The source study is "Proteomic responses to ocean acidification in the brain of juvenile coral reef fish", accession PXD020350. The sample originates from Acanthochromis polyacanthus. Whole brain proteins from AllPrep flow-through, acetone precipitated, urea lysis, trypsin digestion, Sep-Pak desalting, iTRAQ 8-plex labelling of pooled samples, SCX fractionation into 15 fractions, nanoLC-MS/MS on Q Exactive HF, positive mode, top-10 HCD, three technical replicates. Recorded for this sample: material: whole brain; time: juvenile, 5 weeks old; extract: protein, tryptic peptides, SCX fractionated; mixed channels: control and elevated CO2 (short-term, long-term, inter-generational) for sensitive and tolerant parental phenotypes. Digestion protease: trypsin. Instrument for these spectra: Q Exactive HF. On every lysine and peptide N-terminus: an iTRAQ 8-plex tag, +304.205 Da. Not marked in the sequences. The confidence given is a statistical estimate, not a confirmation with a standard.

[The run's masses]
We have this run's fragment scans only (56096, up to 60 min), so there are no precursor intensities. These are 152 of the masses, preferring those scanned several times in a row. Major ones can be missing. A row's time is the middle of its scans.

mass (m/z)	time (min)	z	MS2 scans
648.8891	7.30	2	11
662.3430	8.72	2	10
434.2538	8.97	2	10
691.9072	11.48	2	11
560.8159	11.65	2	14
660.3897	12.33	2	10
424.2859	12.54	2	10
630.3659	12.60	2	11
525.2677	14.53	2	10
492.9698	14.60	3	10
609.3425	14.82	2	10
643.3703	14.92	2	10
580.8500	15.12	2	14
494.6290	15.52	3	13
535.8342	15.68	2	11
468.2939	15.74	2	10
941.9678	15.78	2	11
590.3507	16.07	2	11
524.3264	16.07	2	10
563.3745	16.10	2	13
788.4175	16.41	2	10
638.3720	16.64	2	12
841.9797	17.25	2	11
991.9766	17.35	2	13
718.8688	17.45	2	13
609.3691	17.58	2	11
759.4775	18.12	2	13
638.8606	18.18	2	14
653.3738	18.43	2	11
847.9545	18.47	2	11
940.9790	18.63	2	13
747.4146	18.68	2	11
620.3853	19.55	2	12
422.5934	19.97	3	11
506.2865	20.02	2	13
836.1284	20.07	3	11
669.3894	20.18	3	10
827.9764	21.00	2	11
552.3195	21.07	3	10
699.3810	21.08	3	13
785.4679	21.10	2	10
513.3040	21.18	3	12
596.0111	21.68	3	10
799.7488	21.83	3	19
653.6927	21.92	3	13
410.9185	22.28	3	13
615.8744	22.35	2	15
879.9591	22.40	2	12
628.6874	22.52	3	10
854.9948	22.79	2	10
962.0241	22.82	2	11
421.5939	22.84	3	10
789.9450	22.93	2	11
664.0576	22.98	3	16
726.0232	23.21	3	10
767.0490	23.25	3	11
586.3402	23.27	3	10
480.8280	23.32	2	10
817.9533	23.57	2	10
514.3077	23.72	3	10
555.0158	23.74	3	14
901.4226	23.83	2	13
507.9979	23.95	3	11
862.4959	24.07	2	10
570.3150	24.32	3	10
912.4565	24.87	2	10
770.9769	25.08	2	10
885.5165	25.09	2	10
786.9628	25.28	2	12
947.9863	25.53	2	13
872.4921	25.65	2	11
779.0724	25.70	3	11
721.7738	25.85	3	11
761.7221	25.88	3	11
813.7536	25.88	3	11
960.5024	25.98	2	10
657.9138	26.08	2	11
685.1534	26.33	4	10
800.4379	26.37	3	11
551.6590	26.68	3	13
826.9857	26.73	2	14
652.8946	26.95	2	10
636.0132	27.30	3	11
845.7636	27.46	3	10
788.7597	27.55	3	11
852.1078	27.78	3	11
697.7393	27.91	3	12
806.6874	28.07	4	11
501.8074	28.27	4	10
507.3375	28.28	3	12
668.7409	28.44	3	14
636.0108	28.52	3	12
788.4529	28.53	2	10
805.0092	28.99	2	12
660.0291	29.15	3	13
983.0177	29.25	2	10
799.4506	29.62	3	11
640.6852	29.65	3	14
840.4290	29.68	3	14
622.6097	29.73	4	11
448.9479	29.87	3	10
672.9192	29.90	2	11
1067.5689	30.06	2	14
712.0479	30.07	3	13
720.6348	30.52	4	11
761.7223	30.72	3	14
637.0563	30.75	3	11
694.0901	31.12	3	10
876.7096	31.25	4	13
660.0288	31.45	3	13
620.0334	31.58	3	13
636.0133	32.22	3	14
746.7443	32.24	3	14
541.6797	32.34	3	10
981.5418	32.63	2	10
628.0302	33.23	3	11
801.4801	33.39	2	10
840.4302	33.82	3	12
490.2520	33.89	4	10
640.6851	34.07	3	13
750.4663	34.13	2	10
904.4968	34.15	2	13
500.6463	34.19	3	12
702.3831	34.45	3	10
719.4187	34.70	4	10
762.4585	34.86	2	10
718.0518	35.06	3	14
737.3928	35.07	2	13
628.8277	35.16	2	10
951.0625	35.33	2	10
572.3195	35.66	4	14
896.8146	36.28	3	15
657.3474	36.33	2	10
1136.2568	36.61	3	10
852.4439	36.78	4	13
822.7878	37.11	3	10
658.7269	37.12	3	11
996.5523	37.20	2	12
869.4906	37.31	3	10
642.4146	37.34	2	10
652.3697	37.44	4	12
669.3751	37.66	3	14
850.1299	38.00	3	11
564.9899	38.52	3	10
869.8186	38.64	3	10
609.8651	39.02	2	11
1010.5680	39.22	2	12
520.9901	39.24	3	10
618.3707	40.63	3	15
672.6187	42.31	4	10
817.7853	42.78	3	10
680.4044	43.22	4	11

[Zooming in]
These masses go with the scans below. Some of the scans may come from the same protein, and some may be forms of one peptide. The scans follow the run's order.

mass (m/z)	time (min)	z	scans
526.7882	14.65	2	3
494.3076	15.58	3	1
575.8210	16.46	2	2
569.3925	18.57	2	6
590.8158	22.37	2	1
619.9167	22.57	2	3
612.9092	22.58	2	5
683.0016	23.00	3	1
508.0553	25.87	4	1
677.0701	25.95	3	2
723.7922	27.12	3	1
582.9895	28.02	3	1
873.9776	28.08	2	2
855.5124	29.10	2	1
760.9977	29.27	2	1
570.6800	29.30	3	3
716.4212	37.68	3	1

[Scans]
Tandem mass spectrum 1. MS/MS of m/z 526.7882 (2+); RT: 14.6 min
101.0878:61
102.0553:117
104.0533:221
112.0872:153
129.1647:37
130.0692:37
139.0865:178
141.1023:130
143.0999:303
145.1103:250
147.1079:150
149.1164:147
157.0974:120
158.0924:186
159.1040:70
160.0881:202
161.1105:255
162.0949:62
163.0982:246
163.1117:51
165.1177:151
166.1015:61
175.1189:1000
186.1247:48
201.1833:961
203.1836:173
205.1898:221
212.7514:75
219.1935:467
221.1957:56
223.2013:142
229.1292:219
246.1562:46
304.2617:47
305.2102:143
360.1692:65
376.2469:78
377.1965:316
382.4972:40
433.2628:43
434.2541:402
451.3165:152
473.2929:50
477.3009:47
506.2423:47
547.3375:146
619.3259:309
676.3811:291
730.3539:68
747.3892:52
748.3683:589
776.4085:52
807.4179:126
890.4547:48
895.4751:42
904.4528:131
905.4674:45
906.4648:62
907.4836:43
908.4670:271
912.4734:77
Ion assignments: none
Putative peptide: none found

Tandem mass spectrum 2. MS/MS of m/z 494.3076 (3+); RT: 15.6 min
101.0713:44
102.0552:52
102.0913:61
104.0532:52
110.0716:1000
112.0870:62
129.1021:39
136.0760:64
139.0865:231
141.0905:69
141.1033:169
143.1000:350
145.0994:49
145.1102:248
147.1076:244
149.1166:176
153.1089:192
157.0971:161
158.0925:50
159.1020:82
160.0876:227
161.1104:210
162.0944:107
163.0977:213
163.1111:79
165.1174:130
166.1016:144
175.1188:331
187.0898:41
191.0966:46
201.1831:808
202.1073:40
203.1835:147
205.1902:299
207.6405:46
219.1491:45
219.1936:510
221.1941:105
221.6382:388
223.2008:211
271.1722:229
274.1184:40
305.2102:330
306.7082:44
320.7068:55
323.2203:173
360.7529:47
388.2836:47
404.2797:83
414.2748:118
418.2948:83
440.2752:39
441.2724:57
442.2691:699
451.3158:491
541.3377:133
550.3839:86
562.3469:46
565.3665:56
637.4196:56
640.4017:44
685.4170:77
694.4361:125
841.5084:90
Ion assignments: imm. H 110.0716; b1++ 221.6382; b2++ 271.1722; cleaved tag 305.2102; b3++ 320.7068; a1 414.2748; b1 442.2691; y1 451.3158; b2 541.3377; y2 550.3839; y3 637.4196; b3 640.4017; y4 694.4361; y5 841.5084
Putative peptide: HVVFGSVK, 0.99
From: Peptidyl-prolyl cis-trans isomerase (A0A3Q1GVX0)

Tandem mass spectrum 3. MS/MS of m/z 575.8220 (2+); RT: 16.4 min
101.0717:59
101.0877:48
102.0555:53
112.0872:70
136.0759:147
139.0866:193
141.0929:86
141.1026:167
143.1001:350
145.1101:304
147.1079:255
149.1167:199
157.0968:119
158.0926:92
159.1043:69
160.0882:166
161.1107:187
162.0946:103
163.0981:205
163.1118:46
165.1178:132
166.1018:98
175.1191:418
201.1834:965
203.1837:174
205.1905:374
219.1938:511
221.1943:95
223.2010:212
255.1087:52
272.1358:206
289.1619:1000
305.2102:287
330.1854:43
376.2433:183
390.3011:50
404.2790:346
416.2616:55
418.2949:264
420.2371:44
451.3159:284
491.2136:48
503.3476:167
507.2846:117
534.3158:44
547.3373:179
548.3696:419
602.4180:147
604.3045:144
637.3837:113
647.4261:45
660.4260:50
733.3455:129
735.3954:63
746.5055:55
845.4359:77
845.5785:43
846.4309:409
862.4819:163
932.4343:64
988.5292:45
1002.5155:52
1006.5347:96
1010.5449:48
Ion assignments: imm. E 102.0555; imm. R-NH3 112.0872; y1-NH3 158.0926; y1 175.1191; y2-NH3 272.1358; y2 289.1619; cleaved tag 305.2102; a1 390.3011; b1 418.2949; y4 491.2136; b2 547.3373; y5 604.3045; b3 660.4260; y6 733.3455; b5 862.4819
Putative peptide: LELSDNR, 0.95
From: Acidic leucine-rich nuclear phosphoprotein 32 family member (A0A3Q1G3H5)

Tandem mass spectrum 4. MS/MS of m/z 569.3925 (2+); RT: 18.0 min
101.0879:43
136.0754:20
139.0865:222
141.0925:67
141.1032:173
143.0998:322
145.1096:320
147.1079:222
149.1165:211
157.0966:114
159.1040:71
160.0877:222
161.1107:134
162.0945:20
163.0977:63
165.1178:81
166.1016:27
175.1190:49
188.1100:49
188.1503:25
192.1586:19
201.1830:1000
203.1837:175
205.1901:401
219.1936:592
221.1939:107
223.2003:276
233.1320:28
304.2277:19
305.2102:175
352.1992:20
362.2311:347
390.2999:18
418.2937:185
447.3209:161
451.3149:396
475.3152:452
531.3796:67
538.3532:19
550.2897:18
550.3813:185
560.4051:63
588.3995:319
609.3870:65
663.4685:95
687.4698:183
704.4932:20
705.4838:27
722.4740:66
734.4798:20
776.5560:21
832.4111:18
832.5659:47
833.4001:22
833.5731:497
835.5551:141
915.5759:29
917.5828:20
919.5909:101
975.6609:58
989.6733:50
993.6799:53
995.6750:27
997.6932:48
Ion assignments: none
Putative peptide: unknown

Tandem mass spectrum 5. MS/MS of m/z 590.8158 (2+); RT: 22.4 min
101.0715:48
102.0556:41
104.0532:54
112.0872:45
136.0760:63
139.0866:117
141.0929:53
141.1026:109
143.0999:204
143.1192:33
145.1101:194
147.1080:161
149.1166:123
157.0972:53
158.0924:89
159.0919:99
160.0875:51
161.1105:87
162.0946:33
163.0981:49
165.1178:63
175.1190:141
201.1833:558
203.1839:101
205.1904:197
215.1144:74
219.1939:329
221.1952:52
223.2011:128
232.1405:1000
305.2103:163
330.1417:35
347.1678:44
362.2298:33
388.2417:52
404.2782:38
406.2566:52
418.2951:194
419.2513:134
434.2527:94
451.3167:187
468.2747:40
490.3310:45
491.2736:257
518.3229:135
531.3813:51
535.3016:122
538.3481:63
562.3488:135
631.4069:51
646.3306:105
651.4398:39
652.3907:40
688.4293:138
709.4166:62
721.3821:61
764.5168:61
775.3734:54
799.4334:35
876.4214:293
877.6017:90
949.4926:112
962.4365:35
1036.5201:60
Ion assignments: imm. E 102.0556; imm. R-NH3 112.0872; y1-NH3 158.0924; imm. W 159.0919; y1 175.1190; y2-NH3 215.1144; y2 232.1405; cleaved tag 305.2103; y3-NH3 330.1417; y3 347.1678; b1 406.2566; b2 535.3016; y5 646.3306; b3 721.3821; y6 775.3734; b5 949.4926
Putative peptide: TEWLDGR, 0.99
From: Peptidyl-prolyl cis-trans isomerase (A0A3Q1GVX0)

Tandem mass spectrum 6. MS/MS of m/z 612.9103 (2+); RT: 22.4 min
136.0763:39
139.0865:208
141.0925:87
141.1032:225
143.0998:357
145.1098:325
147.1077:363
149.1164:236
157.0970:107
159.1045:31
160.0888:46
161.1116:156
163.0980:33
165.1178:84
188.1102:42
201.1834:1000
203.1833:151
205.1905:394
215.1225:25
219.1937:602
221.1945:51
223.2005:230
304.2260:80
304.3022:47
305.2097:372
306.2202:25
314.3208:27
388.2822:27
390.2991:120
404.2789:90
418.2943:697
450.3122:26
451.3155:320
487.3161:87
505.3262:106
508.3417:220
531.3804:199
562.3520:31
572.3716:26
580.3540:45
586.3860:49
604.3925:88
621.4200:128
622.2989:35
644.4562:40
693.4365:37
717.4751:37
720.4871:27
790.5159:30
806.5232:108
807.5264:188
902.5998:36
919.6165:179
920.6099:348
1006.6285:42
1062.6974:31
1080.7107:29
Ion assignments: none
Putative peptide: no confident match

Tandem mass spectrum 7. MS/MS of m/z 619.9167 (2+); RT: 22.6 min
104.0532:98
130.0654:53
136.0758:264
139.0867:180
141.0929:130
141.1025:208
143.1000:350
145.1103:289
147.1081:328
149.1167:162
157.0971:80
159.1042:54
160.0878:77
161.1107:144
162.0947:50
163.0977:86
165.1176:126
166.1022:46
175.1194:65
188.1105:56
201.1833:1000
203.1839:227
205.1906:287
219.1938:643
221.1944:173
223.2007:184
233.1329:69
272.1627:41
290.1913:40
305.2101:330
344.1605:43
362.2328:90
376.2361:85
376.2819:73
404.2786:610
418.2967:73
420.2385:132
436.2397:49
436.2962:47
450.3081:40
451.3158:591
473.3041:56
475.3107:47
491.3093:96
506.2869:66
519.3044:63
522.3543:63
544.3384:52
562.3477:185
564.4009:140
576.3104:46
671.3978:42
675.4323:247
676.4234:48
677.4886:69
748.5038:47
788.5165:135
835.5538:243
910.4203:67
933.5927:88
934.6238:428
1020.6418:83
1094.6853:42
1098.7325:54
Ion assignments: none
Putative peptide: unassigned

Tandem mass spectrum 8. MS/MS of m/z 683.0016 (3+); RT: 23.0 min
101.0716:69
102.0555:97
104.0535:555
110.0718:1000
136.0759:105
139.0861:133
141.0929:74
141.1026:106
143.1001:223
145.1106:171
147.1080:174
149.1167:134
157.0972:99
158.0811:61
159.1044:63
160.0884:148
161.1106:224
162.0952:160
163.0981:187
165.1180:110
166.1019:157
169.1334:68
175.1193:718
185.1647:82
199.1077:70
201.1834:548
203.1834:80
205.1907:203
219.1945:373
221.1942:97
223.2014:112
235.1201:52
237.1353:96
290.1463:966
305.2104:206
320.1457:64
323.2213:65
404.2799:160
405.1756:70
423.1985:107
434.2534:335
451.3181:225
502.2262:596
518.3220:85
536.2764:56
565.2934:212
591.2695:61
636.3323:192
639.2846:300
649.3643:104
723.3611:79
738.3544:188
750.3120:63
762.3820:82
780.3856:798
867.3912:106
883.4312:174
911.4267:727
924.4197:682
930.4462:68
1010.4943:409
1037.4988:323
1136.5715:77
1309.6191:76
Ion assignments: imm. E 102.0555; imm. M 104.0535; imm. H 110.0718; y1 175.1193; internal HP 235.1201; internal VH 237.1353; y2 290.1463; cleaved tag 305.2104; y5++ 320.1457; y3 405.1756; internal GEVH 423.1985; b1 434.2534; y4 502.2262; b2 565.2934; b3 636.3323; y5 639.2846; b4 723.3611; y6 738.3544; b5-H2O 762.3820; b5 780.3856; y7 867.3912; a6 883.4312; b6 911.4267; y8 924.4197; b7 1010.4943; y9 1037.4988; y10 1136.5715
Putative peptide: EMASGMVIGEVHPDDR, 0.99
From: Cytochrome b5 (A0A3Q1G1L3)

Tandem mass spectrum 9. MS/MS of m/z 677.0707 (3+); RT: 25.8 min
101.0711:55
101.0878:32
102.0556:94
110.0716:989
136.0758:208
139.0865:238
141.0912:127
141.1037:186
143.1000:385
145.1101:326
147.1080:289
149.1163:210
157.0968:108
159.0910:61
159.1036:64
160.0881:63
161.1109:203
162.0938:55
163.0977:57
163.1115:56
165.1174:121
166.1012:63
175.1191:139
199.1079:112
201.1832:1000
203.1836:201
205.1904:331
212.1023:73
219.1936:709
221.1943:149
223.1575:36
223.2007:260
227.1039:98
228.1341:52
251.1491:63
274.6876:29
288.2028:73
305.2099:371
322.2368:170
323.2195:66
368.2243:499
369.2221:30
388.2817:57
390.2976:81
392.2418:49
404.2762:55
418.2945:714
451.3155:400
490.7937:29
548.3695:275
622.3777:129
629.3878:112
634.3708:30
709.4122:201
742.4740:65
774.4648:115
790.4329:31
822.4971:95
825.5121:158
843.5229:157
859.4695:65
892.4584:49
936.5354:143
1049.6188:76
Ion assignments: imm. H 110.0716; cleaved tag 305.2099; a1 390.2976; b1 418.2945; y1 451.3155; b6++ 490.7937; y3 622.3777; b3 629.3878; y4 709.4122; b4 742.4740; y5 822.4971; b5-H2O 825.5121; b5 843.5229; y6 936.5354; y7 1049.6188
Putative peptide: LPNLTHLNLSGNK, 0.99
From: Acidic leucine-rich nuclear phosphoprotein 32 family member (A0A3Q1G3H5)

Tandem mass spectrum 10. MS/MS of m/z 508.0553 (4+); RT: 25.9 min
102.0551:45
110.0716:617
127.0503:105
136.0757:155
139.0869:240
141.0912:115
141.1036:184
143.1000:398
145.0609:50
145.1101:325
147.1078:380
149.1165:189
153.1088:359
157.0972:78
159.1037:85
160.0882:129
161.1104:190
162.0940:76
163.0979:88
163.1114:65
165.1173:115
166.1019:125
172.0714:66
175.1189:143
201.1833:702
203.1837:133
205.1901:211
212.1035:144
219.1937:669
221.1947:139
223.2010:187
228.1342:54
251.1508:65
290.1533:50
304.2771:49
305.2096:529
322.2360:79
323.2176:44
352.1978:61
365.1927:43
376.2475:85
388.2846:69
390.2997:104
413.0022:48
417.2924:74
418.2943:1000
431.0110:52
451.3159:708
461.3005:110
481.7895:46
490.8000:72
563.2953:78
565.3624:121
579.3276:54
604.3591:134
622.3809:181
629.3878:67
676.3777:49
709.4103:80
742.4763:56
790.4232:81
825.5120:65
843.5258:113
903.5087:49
The same neutral mass as scan 9, in a different charge state and at about the same time. Recurring here: scan 9's b1, b3, b4, b5, b6++, y1, y3 and y4.
Ion assignments: imm. H 110.0716; cleaved tag 305.2096; internal LTH 352.1978; internal HLN 365.1927; a1 390.2997; b1 418.2943; y1 451.3159; b6-H2O++ 481.7895; b6++ 490.8000; internal PNLTH 563.2953; y2 565.3624; b8++ 604.3591; y3 622.3809; b3 629.3878; internal PNLTHL 676.3777; y4 709.4103; b4 742.4763; b5-H2O 825.5120; b5 843.5258
Putative peptide: LPNLTHLNLSGNK, 0.99
From: Acidic leucine-rich nuclear phosphoprotein 32 family member (A0A3Q1G3H5)

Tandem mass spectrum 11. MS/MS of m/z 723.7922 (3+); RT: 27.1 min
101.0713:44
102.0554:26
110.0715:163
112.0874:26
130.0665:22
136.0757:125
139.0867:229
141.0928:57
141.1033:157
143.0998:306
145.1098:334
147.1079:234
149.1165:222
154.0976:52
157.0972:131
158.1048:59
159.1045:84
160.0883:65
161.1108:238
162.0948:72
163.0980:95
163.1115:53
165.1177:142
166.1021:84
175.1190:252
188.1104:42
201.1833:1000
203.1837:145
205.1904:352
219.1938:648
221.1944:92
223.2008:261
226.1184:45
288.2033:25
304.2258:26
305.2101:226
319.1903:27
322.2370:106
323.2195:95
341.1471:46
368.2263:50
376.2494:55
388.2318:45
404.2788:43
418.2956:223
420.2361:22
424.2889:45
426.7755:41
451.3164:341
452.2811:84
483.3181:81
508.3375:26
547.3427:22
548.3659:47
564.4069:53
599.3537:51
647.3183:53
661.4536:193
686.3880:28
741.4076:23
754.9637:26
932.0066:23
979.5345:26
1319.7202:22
Ion assignments: imm. E 102.0554; cleaved tag 305.2101; b1 418.2956; y1 451.3164; b3++ 483.3181; y2 564.4069; y3 661.4536; b8++ 754.9637
Putative peptide: LKDISTLEPLK, 0.90
From: Acidic leucine-rich nuclear phosphoprotein 32 family member (A0A3Q1G3H5)

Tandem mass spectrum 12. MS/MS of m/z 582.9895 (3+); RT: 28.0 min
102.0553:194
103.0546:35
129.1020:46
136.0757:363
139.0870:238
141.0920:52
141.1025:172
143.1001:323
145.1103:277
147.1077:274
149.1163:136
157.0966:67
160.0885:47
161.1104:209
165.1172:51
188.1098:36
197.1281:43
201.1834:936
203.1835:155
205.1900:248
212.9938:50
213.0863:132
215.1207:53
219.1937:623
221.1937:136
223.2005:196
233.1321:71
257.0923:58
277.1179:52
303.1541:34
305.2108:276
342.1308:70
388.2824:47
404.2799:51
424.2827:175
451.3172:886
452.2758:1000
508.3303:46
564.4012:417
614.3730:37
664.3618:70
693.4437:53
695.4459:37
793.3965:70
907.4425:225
Ion assignments: imm. E 102.0553; cleaved tag 305.2108; internal PDE 342.1308; a1 424.2827; y1 451.3172; b1 452.2758; y2 564.4012; b3 664.3618; y3 693.4437; b4 793.3965; b5 907.4425
Putative peptide: FPDENFELK, 0.99
From: Peptidyl-prolyl cis-trans isomerase (A0A3Q1GVX0)

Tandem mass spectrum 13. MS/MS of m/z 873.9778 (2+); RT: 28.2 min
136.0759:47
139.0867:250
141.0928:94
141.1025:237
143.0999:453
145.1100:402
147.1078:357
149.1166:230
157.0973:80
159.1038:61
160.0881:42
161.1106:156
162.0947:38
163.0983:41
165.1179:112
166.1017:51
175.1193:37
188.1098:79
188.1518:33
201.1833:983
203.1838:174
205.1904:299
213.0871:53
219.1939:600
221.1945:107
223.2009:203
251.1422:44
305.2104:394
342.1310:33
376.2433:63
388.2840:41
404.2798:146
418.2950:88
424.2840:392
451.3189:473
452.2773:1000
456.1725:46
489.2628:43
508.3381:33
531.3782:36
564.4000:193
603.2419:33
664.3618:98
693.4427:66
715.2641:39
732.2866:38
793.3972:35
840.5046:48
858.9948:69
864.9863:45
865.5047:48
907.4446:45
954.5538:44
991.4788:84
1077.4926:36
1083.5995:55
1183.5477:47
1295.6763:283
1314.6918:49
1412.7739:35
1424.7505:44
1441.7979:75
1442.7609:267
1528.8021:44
The same neutral mass as scan 12, at another charge and at about the same time. Recurring here: scan 12's b1, b3, b4, b5, y1, y2 and y3.
Ion assignments: cleaved tag 305.2104; internal PDE 342.1310; a1 424.2840; y1 451.3189; b1 452.2773; internal PDEN 456.1725; y2 564.4000; internal PDENF 603.2419; b3 664.3618; y3 693.4427; internal PDENFE 732.2866; b4 793.3972; y4 840.5046; precursor-H2O++ 864.9863; b5 907.4446; y5 954.5538; y6 1083.5995; b7 1183.5477; y8 1295.6763
Putative peptide: FPDENFELK, 0.99
From: Peptidyl-prolyl cis-trans isomerase (A0A3Q1GVX0)

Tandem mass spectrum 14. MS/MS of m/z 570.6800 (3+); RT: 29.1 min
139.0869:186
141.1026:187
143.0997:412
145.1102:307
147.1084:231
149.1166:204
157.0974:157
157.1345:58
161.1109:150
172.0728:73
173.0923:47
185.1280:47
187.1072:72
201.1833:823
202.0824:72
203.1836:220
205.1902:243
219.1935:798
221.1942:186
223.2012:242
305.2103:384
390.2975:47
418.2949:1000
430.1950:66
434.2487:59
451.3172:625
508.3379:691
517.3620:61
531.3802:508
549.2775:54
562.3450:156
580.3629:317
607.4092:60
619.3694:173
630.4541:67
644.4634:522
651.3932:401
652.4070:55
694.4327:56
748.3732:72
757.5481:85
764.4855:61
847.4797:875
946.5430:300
Ion assignments: internal SGG 202.0824; cleaved tag 305.2103; a1 390.2975; b1 418.2949; y1 451.3172; b3 562.3450; y2 580.3629; b4 619.3694; y3 651.3932; y4 764.4855; b6 847.4797; b7 946.5430
Putative peptide: ISGGLDVLAEK, 0.99
From: Acidic leucine-rich nuclear phosphoprotein 32 family member (A0A3Q1G3H5)
Further peaks fit a co-eluting peptide: LLIIGNSSVGK (3+), giving y2 508.3379; b2 531.3802; y3 607.4092; b3 644.4634; y4 694.4327; b4 757.5481

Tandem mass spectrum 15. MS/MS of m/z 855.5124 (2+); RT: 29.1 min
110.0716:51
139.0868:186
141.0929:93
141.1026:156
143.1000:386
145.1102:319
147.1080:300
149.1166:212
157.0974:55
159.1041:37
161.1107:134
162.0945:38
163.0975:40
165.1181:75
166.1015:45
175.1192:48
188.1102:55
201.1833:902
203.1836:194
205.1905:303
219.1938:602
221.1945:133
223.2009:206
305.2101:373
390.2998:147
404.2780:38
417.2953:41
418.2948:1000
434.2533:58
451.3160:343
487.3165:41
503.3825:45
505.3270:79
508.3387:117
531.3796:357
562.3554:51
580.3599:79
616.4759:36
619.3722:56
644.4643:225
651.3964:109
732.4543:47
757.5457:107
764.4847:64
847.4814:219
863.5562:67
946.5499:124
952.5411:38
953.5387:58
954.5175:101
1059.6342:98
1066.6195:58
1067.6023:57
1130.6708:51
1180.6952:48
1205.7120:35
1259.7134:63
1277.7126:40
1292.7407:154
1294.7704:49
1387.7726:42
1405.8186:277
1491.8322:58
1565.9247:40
The same neutral mass as scan 14, at another charge and at about the same time. Recurring here: scan 14's b3, b4, b6, b7, y1, y2, y3 and y4.
Ion assignments: cleaved tag 305.2101; a1 390.2998; b1 418.2948; y1 451.3160; b2-H2O 487.3165; b2 505.3270; b3 562.3554; y2 580.3599; b4 619.3722; y3 651.3964; b5 732.4543; y4 764.4847; b6 847.4814; y5 863.5562; b7 946.5499; b8 1059.6342; b9 1130.6708; y9 1205.7120; b10 1259.7134; y10 1292.7407
Putative peptide: ISGGLDVLAEK, 0.99
From: Acidic leucine-rich nuclear phosphoprotein 32 family member (A0A3Q1G3H5)

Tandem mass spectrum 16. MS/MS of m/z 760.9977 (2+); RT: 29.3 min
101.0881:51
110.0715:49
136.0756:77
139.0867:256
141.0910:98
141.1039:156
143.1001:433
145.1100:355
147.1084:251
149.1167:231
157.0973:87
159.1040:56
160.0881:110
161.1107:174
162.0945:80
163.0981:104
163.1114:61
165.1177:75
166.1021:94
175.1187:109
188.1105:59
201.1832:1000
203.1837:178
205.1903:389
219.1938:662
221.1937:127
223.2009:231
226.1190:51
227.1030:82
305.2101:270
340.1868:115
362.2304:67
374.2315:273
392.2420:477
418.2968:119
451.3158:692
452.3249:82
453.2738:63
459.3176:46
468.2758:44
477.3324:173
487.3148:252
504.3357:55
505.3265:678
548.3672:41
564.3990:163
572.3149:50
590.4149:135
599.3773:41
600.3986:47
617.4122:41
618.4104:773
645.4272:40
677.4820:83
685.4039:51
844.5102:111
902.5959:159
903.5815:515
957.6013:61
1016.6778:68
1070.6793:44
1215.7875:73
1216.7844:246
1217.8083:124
Ion assignments: cleaved tag 305.2101; internal PEL 340.1868; y1 451.3158; y2 564.3990; a3 590.4149; b3-H2O 600.3986; b3 618.4104; y3 677.4820; b5 844.5102; y5 903.5815; b6 957.6013; b7 1070.6793
Putative peptide: TLVPELIK, 0.35; TVLPELIK, 0.25; anything else, 0.40
The peaks leave doubt about the order of one residue pair.
From: Methylmalonyl-CoA mutase, mitochondrial (A0A3Q1GJE9), if the peptide is right

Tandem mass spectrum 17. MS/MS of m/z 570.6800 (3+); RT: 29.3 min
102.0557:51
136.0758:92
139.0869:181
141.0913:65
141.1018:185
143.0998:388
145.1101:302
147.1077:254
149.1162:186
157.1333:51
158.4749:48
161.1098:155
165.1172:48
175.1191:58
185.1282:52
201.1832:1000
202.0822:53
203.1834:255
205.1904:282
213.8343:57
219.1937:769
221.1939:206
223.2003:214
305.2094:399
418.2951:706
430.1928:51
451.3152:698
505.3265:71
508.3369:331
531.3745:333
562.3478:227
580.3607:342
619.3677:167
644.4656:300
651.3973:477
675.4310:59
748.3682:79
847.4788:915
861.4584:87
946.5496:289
Same precursor as scan 14 and at about the same time. Shared peaks include that scan's b1, b3, b4, b6, b7, y1, y2 and y3.
Ion assignments: imm. E 102.0557; internal SGG 202.0822; cleaved tag 305.2094; b1 418.2951; y1 451.3152; b2 505.3265; b3 562.3478; y2 580.3607; b4 619.3677; y3 651.3973; b6 847.4788; b7 946.5496
Putative peptide: ISGGLDVLAEK, 0.99
From: Acidic leucine-rich nuclear phosphoprotein 32 family member (A0A3Q1G3H5)

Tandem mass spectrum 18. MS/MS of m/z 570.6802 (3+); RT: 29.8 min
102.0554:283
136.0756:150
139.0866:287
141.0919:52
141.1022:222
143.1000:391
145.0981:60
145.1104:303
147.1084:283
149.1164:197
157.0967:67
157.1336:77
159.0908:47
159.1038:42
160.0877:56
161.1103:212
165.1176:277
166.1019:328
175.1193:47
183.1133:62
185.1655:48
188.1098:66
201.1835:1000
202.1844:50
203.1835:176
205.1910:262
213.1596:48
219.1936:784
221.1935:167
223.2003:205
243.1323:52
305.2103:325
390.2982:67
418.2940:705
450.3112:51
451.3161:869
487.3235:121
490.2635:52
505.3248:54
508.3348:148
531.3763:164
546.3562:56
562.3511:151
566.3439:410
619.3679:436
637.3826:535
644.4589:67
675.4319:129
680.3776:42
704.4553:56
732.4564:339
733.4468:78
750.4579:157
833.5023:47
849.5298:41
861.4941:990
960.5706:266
Ion assignments: imm. E 102.0554; internal VL-CO 185.1655; internal VL 213.1596; internal LE 243.1323; cleaved tag 305.2103; a1 390.2982; b1 418.2940; y1 451.3161; b2-H2O 487.3235; b2 505.3248; b3 562.3511; y2 566.3439; b4 619.3679; y3 637.3826; a5 704.4553; b5 732.4564; y4-NH3 733.4468; y4 750.4579; a6 833.5023; y5 849.5298; b6 861.4941; b7 960.5706
Putative peptide: ISGGLEVLADK, 0.99
From: a variant or close relative of Acidic leucine-rich nuclear phosphoprotein 32 family member (A0A3Q1G3H5)

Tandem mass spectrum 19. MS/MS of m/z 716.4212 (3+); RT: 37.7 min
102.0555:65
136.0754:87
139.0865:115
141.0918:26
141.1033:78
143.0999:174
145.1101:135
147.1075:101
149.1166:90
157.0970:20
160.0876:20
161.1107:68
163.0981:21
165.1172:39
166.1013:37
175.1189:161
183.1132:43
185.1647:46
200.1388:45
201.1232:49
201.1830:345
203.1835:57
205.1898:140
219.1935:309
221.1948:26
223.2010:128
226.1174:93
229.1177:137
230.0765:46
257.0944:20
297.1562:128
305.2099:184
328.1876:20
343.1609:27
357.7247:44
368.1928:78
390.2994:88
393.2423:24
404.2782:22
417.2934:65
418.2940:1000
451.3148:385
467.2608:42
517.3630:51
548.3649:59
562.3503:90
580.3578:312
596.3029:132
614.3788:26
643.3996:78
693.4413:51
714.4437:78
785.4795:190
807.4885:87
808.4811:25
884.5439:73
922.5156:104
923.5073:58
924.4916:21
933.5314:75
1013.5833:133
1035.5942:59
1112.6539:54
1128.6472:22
Ion assignments: imm. E 102.0555; internal VE-CO 201.1232; internal PQ 226.1174; internal VE 229.1177; internal DN 230.0765; internal PQA 297.1562; cleaved tag 305.2099; internal VEV 328.1876; internal IDN 343.1609; internal PQAA 368.1928; a1 390.2994; b1 418.2940; y1 451.3148; internal PQAAV 467.2608; y2-H2O 562.3503; y2 580.3578; internal PQAAVE 596.3029; b3 643.3996; y3 693.4413; b4 714.4437; b5 785.4795; y4 807.4885; b6 884.5439; y5 922.5156; b7 1013.5833; y6 1035.5942; b8 1112.6539
Putative peptide: IPQAAVEVIDNIEK, 0.99
From: Methylmalonyl-CoA mutase, mitochondrial (A0A3Q1GJE9)

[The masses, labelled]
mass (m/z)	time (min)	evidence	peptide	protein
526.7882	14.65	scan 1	unassigned	-
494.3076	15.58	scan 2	HVVFGSVK	Peptidyl-prolyl cis-trans isomerase (A0A3Q1GVX0)
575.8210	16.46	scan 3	LELSDNR	Acidic leucine-rich nuclear phosphoprotein 32 family member (A0A3Q1G3H5)
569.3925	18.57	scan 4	unassigned	-
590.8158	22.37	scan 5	TEWLDGR	Peptidyl-prolyl cis-trans isomerase (A0A3Q1GVX0)
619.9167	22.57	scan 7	unassigned	-
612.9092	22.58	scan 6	unassigned	-
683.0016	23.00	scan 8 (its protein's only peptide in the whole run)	EMASGMVIGEVHPDDR	Cytochrome b5 (A0A3Q1G1L3) (rests on one peptide)
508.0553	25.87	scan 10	LPNLTHLNLSGNK	Acidic leucine-rich nuclear phosphoprotein 32 family member (A0A3Q1G3H5)
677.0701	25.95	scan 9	LPNLTHLNLSGNK	Acidic leucine-rich nuclear phosphoprotein 32 family member (A0A3Q1G3H5)
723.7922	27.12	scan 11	LKDISTLEPLK	Acidic leucine-rich nuclear phosphoprotein 32 family member (A0A3Q1G3H5)
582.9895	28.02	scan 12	FPDENFELK	Peptidyl-prolyl cis-trans isomerase (A0A3Q1GVX0)
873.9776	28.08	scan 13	FPDENFELK	Peptidyl-prolyl cis-trans isomerase (A0A3Q1GVX0)
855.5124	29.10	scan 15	ISGGLDVLAEK	Acidic leucine-rich nuclear phosphoprotein 32 family member (A0A3Q1G3H5)
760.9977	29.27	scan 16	TLVPELIK (only a guess)	Methylmalonyl-CoA mutase, mitochondrial (A0A3Q1GJE9), if the peptide is right
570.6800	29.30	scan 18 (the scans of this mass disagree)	ISGGLEVLADK	a variant or close relative of Acidic leucine-rich nuclear phosphoprotein 32 family member (A0A3Q1G3H5)
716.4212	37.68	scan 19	IPQAAVEVIDNIEK	Methylmalonyl-CoA mutase, mitochondrial (A0A3Q1GJE9)

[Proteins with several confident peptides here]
- Scans 2, 5, 12 and 13: 3 peptides of Peptidyl-prolyl cis-trans isomerase (A0A3Q1GVX0). These scans cover residues 111-119 and 147-161 of its 192 residues.
- Scans 3, 9, 10, 11, 14, 15, 17 and 18: 5 peptides of Acidic leucine-rich nuclear phosphoprotein 32 family member (A0A3Q1G3H5) or of its close relatives.